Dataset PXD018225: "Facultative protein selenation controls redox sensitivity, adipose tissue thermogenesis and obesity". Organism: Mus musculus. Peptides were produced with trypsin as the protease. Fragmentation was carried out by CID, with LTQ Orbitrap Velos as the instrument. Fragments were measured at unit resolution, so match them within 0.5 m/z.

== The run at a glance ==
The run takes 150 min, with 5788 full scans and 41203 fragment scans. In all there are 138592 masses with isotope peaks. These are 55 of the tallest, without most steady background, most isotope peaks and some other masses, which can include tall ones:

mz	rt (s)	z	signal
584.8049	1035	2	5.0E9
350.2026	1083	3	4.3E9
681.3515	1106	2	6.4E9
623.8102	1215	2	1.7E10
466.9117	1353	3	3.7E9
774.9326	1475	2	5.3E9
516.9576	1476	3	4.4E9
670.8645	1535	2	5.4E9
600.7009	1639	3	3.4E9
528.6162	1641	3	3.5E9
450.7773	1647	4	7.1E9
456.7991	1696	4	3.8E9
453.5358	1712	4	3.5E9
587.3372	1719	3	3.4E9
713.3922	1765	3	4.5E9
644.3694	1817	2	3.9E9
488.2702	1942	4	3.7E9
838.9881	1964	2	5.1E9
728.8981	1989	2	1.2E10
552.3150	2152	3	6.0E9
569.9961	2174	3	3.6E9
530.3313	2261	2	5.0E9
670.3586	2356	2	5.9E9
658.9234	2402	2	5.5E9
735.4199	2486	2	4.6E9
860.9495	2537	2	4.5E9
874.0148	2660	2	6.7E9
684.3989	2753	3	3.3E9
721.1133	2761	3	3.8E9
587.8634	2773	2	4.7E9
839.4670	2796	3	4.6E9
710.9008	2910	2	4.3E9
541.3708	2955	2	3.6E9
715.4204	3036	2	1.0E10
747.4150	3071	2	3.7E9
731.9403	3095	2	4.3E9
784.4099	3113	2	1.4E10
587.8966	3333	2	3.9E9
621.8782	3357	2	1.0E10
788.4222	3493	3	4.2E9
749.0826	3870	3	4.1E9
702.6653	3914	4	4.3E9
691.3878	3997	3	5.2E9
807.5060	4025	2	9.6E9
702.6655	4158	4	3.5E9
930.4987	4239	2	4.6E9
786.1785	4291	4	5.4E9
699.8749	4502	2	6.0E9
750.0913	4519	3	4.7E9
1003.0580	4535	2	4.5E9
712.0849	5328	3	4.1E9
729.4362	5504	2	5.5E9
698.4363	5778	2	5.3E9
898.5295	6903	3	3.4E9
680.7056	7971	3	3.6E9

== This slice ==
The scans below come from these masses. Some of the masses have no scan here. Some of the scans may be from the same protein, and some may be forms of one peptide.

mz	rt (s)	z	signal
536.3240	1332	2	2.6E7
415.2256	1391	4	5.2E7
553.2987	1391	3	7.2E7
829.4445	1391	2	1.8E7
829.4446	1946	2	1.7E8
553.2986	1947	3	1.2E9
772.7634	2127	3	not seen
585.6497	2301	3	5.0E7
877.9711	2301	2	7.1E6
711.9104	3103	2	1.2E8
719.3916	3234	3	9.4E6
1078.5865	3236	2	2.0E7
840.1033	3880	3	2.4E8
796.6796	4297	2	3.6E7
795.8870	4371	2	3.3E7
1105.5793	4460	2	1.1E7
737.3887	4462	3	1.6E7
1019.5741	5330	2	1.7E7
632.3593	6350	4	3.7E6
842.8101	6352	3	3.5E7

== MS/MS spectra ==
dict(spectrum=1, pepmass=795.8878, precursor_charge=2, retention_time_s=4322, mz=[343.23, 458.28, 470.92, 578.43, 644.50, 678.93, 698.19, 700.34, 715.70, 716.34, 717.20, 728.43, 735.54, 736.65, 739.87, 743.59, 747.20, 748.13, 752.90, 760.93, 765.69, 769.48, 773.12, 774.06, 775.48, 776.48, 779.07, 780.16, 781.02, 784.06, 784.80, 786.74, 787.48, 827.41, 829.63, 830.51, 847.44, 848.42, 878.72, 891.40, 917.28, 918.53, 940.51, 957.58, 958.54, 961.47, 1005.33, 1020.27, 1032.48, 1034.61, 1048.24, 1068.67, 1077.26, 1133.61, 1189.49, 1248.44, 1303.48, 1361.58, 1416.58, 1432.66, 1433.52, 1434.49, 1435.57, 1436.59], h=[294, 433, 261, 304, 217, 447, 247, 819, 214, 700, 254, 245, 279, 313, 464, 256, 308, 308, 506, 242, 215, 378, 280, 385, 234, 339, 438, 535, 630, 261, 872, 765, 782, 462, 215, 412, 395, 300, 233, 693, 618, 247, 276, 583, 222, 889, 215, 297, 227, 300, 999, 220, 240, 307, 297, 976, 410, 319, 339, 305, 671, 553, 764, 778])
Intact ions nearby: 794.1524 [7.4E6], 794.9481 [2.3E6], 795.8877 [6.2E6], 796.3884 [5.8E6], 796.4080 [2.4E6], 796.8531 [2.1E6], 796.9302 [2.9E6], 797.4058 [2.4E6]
Ranking: {"(tmt)-LC(nem)EFNC(nem)NIR": "secure, 99%"}
Assignments: 343.23 b1, 700.34 b3, 786.74 parent-H2O++, 847.44 b4, 891.40 y6, 961.47 b5, 1189.49 b6, 1248.44 y8, 1303.48 b7, 1416.58 b8

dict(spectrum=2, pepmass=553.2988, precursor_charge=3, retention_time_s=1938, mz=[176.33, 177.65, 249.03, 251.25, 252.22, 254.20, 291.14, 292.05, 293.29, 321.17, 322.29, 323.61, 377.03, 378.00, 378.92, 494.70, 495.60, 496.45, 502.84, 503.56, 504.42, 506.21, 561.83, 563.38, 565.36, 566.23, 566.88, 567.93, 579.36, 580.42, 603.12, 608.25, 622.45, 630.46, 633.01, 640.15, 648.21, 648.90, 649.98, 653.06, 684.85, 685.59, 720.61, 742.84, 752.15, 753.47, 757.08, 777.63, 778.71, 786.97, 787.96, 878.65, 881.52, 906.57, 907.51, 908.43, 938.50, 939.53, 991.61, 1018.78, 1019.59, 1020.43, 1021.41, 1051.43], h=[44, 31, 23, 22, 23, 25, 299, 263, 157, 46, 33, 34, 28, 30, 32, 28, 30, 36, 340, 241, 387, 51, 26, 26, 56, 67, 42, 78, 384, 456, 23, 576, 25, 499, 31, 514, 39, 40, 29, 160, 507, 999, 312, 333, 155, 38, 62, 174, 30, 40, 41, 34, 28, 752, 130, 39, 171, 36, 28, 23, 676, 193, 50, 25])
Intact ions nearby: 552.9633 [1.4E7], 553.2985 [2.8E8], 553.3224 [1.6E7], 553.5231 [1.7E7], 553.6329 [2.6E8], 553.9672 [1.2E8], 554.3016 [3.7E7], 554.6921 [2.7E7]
Ranking: {"(tmt)-TYIIGELHPDDR": "probable, 95%"}
Assignments: 377.03 y6++, 684.85 b10++, 720.61 b4, 742.84 b11++, 752.15 y6, 777.63 b5, 778.71 b5 isotope, 881.52 y7, 906.57 b6, 907.51 b6 isotope, 938.50 y8, 939.53 y8 isotope, 1019.59 b7, 1020.43 b7 isotope, 1051.43 y9

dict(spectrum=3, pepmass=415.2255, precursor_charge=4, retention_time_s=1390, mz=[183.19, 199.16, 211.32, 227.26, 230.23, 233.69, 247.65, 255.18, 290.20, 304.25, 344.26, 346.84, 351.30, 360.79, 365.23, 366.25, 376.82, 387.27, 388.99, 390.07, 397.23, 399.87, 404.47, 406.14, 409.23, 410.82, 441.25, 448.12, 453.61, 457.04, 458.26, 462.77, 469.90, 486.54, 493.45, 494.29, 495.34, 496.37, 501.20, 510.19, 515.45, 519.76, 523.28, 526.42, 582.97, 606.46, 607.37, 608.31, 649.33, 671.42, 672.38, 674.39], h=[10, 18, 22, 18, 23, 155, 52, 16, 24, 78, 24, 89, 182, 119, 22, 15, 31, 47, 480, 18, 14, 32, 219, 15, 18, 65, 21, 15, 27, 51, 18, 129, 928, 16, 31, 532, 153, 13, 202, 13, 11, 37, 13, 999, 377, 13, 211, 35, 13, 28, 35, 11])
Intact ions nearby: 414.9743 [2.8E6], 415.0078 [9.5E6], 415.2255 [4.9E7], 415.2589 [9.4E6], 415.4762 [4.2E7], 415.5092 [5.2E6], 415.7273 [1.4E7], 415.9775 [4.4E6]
Ranking: {"(tmt)-TYIIGELHPDDR": "secure, 99%"}
Assignments: 290.20 y2, 351.30 y9+++, 360.79 b4++, 376.82 y6++, 388.99 y10+++, 441.25 y7++, 469.90 y8++, 494.29 b2, 495.34 b2 isotope, 501.20 b7-H2O++, 526.42 y9++, 582.97 y10++, 607.37 b3, 608.31 b3 isotope

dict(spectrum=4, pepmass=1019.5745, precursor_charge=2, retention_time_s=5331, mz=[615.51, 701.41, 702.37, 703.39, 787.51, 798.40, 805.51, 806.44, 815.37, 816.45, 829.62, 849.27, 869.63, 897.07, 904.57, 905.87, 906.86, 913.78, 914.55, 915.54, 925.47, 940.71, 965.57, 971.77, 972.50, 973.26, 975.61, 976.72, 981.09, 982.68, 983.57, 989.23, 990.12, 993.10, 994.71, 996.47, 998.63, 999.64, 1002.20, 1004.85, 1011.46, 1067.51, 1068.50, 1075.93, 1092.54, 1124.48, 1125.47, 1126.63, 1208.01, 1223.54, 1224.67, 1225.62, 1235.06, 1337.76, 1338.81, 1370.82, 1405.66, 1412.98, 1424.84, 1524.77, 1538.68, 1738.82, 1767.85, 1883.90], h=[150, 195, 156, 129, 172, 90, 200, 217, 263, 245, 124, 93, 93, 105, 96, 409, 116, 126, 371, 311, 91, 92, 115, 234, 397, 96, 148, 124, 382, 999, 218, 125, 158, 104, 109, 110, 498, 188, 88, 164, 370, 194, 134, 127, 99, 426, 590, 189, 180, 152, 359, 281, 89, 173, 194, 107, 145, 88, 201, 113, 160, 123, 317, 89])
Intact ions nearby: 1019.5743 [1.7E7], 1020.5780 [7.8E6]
Ranking: {"(tmt)-ASLNSLVGGPVIWGGEPR": "secure, 99%"}
Assignments: 615.51 b4, 701.41 y6, 787.51 a6, 798.40 b6-NH3, 815.37 b6, 869.63 y17++, 914.55 b7, 971.77 b8, 1067.51 y10, 1068.50 y10 isotope, 1124.48 y11, 1125.47 b10, 1126.63 b10 isotope, 1223.54 y12, 1224.67 b11, 1225.62 b11 isotope, 1337.76 b12, 1405.66 y14-H2O

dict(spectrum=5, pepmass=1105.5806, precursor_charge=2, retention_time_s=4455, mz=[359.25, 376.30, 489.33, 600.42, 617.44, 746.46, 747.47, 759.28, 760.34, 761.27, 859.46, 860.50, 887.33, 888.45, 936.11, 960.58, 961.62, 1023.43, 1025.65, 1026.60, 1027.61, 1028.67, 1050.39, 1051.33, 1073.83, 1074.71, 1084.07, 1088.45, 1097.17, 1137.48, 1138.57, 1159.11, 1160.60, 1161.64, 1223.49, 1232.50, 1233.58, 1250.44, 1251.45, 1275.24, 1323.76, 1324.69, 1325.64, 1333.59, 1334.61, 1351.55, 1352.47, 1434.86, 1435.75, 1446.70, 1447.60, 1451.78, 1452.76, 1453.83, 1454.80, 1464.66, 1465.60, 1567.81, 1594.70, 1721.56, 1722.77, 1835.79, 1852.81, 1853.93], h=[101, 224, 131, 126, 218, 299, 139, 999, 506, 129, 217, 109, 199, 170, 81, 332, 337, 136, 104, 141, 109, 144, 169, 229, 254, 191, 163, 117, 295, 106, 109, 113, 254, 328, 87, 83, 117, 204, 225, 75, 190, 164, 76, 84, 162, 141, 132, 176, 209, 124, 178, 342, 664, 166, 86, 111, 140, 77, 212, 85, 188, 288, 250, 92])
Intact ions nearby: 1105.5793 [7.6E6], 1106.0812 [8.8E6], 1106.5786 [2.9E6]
Ranking: {"(tmt)-EGC(nem)DQYSLTIEQLK(tmt)": "secure, 99%"}
Assignments: 359.25 b1 or y1-NH3, 376.30 y1, 489.33 y2, 600.42 y3-NH3, 617.44 y3, 746.46 y4, 747.47 y4 isotope, 759.28 b4, 760.34 b4 isotope, 859.46 y5, 860.50 y5 isotope, 887.33 b5, 960.58 y6, 1050.39 b6, 1137.48 b7, 1160.60 y8, 1232.50 b8-H2O, 1233.58 b8-NH3, 1250.44 b8, 1323.76 y9, 1324.69 y9 isotope, 1333.59 b9-H2O, 1334.61 b9-NH3, 1351.55 b9, 1352.47 b9 isotope, 1446.70 b10-H2O, 1447.60 b10-NH3, 1451.78 y10, 1464.66 b10

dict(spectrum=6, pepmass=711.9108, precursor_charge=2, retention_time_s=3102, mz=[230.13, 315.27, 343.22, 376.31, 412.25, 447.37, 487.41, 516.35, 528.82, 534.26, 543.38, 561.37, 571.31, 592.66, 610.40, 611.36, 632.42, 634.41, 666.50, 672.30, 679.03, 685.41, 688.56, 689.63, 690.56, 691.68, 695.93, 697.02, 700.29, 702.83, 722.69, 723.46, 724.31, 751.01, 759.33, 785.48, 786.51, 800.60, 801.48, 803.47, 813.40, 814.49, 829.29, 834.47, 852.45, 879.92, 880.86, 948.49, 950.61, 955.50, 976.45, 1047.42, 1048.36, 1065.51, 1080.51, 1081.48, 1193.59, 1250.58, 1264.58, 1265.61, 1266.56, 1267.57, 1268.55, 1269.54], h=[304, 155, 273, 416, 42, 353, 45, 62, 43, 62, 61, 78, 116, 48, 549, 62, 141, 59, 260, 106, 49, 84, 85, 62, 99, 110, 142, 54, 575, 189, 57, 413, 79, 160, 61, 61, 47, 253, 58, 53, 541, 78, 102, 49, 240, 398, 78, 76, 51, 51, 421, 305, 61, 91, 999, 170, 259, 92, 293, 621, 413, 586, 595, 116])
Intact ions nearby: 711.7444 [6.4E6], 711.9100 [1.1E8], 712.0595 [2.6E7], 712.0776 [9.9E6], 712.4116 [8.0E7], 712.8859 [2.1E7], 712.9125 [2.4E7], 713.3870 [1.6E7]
Ranking: {"(tmt)-IC(nem)ELYAK(tmt)": "probable, 95%"}
Assignments: 315.27 a1, 343.22 b1, 376.31 y1, 447.37 y2, 543.38 a2, 571.31 b2, 610.40 y3, 611.36 y3 isotope, 672.30 a3, 700.29 b3, 702.83 parent-H2O++, 723.46 y4, 724.31 y4 isotope, 785.48 a4, 813.40 b4, 814.49 b4 isotope, 834.47 y5-H2O, 852.45 y5, 948.49 a5, 976.45 b5, 1047.42 b6, 1048.36 b6 isotope, 1080.51 y6, 1081.48 y6 isotope

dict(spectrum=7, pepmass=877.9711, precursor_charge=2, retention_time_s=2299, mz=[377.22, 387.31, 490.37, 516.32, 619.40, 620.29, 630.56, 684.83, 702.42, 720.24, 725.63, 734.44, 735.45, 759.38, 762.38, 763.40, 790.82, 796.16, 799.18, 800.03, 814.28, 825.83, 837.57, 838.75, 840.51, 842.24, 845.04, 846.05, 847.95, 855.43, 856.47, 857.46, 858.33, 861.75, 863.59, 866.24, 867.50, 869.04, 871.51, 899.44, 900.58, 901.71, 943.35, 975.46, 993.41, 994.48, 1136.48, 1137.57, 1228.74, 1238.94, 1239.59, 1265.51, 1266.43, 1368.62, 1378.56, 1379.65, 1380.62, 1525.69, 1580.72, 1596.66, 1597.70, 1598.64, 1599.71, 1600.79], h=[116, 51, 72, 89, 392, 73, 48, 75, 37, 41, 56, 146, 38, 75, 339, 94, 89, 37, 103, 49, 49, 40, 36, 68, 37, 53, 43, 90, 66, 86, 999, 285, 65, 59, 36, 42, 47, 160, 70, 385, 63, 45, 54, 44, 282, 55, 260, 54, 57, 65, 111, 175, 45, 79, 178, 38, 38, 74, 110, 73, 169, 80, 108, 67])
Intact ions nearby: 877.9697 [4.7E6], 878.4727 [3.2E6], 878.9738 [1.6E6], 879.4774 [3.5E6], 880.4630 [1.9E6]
Ranking: {"(tmt)-FLEE(me)HPGGEEVLR": "probable, 90%"}
Assignments: 377.22 b1, 387.31 y3, 490.37 b2, 516.32 y4, 619.40 b3, 620.29 b3 isotope, 702.42 y6, 734.44 a4 or b11++, 759.38 y7, 762.38 b4, 763.40 b4 isotope, 790.82 b12++, 856.47 y8, 857.46 y8 isotope, 869.04 parent-H2O++, 871.51 a5, 899.44 b5, 900.58 b5 isotope, 975.46 y9-H2O, 993.41 y9, 994.48 y9 isotope, 1136.48 y10, 1137.57 y10 isotope, 1239.59 b9, 1265.51 y11, 1266.43 y11 isotope, 1368.62 b10, 1378.56 y12, 1379.65 y12 isotope, 1580.72 b12

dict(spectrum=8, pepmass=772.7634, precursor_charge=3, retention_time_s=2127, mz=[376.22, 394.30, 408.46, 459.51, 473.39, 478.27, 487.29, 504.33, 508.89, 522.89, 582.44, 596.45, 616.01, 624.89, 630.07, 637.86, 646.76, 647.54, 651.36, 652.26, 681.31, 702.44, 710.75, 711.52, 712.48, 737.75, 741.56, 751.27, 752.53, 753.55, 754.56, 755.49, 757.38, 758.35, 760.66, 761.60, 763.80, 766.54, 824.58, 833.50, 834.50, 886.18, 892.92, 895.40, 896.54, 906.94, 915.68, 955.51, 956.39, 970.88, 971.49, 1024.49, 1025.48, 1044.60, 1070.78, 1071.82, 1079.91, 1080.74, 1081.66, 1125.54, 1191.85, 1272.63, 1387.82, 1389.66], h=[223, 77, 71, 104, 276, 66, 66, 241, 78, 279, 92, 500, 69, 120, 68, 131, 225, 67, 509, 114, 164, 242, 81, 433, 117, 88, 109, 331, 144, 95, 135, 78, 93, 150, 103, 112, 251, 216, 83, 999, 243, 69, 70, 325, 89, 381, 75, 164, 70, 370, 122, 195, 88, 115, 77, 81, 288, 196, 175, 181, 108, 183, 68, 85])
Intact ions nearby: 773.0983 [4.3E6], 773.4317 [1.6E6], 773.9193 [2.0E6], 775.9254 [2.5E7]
Ranking: {"(tmt)-K(tmt)AEGTVFTEEDFQK(tmt)": "secure, 99%"}
Assignments: 376.22 y1, 394.30 b3++, 473.39 b5++, 487.29 y2-NH3, 504.33 y2, 522.89 b6++, 596.45 b7++, 637.86 b8-H2O++, 646.76 b8++, 651.36 y3, 652.26 y3 isotope, 702.44 b9-H2O++, 711.52 b9++, 766.54 y4, 824.58 b11-H2O++, 833.50 b11++, 895.40 y5, 896.54 y5 isotope, 906.94 b12++, 970.88 b13++, 1024.49 y6, 1025.48 y6 isotope, 1044.60 b6, 1125.54 y7, 1272.63 y8

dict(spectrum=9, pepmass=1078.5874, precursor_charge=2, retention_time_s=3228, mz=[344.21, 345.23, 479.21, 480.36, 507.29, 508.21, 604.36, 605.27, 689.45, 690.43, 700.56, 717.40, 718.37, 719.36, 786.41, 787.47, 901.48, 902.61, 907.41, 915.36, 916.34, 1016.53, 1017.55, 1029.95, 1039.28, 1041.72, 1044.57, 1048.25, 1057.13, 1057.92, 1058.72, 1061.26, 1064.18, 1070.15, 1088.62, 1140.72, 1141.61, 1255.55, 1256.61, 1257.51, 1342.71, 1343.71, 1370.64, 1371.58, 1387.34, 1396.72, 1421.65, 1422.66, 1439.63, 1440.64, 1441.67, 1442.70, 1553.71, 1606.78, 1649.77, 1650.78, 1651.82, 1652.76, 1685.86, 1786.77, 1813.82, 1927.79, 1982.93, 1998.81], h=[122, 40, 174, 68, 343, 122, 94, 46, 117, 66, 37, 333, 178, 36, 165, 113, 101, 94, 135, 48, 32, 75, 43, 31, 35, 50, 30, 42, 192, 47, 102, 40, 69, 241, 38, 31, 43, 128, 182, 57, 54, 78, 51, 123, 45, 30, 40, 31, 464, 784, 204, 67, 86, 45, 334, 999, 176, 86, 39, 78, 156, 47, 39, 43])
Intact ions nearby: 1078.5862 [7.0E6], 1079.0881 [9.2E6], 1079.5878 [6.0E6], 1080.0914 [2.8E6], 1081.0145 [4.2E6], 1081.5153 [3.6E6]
Ranking: {"(tmt)-NYPLPSPAATEGGSLTPVR": "secure, 99%"}
Assignments: 344.21 b1, 479.21 a2, 507.29 b2, 508.21 b2 isotope, 604.36 b3, 605.27 b3 isotope, 689.45 a4, 717.40 b4, 718.37 b4 isotope, 786.41 y8, 901.48 b6, 907.41 y18++, 915.36 y9, 916.34 y9 isotope, 1016.53 y10, 1017.55 y10 isotope, 1141.61 y12-NH3, 1255.55 y13, 1370.64 b11, 1421.65 y15-H2O, 1439.63 y15, 1553.71 b14-H2O, 1649.77 y17

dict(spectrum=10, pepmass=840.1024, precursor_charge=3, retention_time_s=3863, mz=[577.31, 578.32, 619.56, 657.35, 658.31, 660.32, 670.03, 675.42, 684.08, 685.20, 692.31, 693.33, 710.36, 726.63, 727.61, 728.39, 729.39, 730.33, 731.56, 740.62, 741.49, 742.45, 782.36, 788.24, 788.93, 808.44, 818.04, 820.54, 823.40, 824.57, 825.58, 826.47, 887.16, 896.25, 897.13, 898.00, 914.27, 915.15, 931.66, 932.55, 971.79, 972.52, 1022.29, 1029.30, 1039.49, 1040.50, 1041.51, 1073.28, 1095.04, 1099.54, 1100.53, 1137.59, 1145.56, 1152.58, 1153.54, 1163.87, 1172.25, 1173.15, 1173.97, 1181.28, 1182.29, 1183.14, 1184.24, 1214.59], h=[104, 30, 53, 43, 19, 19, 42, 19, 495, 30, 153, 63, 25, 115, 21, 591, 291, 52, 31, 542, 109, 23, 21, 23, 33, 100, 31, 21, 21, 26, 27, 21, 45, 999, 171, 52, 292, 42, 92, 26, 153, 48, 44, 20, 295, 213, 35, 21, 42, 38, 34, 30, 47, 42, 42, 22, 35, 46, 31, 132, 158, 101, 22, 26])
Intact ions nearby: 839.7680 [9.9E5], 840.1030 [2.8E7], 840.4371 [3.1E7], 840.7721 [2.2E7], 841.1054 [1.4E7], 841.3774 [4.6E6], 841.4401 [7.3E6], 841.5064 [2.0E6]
Ranking: {"(tmt)-TMDDMGK(tmt)EIPVDAPWQAR": "secure, 99%"}
Assignments: 577.31 b3, 578.32 b3 isotope, 657.35 y5, 658.31 y5 isotope, 684.08 b8++, 692.31 b4, 693.33 b4 isotope, 728.39 y6, 729.39 y6 isotope, 740.62 b9++, 788.93 b10++, 823.40 b5, 896.25 b12++, 914.27 y14++, 931.66 b13++, 971.79 y15++, 1039.49 y9, 1040.50 y9 isotope, 1152.58 y10

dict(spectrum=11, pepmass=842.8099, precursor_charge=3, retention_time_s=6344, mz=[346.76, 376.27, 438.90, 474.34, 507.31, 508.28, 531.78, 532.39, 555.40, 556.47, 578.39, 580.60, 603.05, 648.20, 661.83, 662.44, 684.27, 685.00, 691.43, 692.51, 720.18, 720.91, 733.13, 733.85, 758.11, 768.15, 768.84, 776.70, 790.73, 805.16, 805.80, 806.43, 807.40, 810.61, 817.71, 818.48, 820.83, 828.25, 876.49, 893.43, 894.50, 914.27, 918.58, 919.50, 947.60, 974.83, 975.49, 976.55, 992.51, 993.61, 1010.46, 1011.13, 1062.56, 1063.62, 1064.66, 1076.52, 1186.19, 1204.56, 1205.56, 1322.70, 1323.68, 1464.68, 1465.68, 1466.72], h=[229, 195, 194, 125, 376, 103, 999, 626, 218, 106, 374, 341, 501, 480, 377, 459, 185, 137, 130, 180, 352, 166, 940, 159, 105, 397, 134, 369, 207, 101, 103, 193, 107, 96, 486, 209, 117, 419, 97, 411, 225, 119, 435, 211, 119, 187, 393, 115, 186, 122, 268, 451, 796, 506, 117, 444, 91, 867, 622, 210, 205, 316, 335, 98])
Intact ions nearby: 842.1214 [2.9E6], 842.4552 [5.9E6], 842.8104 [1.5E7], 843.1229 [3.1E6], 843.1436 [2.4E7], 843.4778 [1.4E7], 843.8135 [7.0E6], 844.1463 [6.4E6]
Ranking: {"(tmt)-VLLHLAADPYPDVSDLAMK(tmt)": "secure, 99%"}
Assignments: 376.27 y1, 438.90 b6++, 474.34 b7++, 507.31 y2, 508.28 y2 isotope, 531.78 b8++, 555.40 b3, 556.47 b3 isotope, 578.39 y3, 580.60 b9++, 603.05 y9++, 661.83 b10++, 684.27 y10++, 691.43 y4, 692.51 b4, 733.13 y11++, 768.15 b12++, 790.73 y12++, 806.43 y5, 807.40 y5 isotope, 817.71 b13++, 876.49 b6, 893.43 y6, 894.50 y6 isotope, 918.58 b15++, 947.60 b7, 974.83 b16++, 992.51 y7, 993.61 y7 isotope, 1010.46 b17++, 1062.56 b8, 1063.62 b8 isotope, 1076.52 b18++, 1204.56 y9, 1205.56 y9 isotope, 1322.70 b10, 1323.68 b10 isotope, 1464.68 y11, 1465.68 y11 isotope

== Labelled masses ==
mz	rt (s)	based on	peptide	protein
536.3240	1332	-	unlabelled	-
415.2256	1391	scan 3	(tmt)-TYIIGELHPDDR	Cyb5a
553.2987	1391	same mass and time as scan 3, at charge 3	(tmt)-TYIIGELHPDDR	Cyb5a
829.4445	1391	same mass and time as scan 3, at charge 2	(tmt)-TYIIGELHPDDR	Cyb5a
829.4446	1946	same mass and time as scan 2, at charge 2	(tmt)-TYIIGELHPDDR	Cyb5a
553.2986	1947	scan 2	(tmt)-TYIIGELHPDDR	Cyb5a
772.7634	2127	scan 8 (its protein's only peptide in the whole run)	(tmt)-K(tmt)AEGTVFTEEDFQK(tmt)	Rps19bp1 (rests on one peptide)
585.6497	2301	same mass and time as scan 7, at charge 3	(tmt)-FLEE(me)HPGGEEVLR	Cyb5a
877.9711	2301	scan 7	(tmt)-FLEE(me)HPGGEEVLR	Cyb5a
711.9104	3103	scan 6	(tmt)-IC(nem)ELYAK(tmt)	Maoa (or a close relative)
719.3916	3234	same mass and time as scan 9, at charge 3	(tmt)-NYPLPSPAATEGGSLTPVR	Rptor
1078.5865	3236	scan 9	(tmt)-NYPLPSPAATEGGSLTPVR	Rptor
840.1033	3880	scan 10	(tmt)-TMDDMGK(tmt)EIPVDAPWQAR	Maoa
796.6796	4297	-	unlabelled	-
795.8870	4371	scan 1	(tmt)-LC(nem)EFNC(nem)NIR	Vps16
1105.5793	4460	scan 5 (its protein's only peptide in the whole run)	(tmt)-EGC(nem)DQYSLTIEQLK(tmt)	Zdhhc6 (rests on one peptide)
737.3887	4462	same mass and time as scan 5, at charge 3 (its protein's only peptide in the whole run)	(tmt)-EGC(nem)DQYSLTIEQLK(tmt)	Zdhhc6 (rests on one peptide)
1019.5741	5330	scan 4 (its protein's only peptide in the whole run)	(tmt)-ASLNSLVGGPVIWGGEPR	Predicted gene, 49366 (A0A1Y7VML8) (rests on one peptide)
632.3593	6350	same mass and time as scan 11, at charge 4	(tmt)-VLLHLAADPYPDVSDLAMK(tmt)	Rptor
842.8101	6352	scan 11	(tmt)-VLLHLAADPYPDVSDLAMK(tmt)	Rptor

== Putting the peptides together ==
- Scans 2, 3 and 7: 2 peptides of Cytochrome b5 (Cyb5a, P56395). These scans cover residues 40-52 and 78-89 of its 134 residues.
- Scans 6 and 10: 2 peptides of Amine oxidase [flavin-containing] A (Maoa, Q64133). These scans cover residues 130-147 and 373-379 of its 526 residues. 1 of the peptides could also come from a close relative.
- Scans 9 and 11: 2 peptides of Regulatory-associated protein of mTOR (Rptor, Q8K4Q0). These scans cover residues 691-709 and 814-832 of its 1335 residues.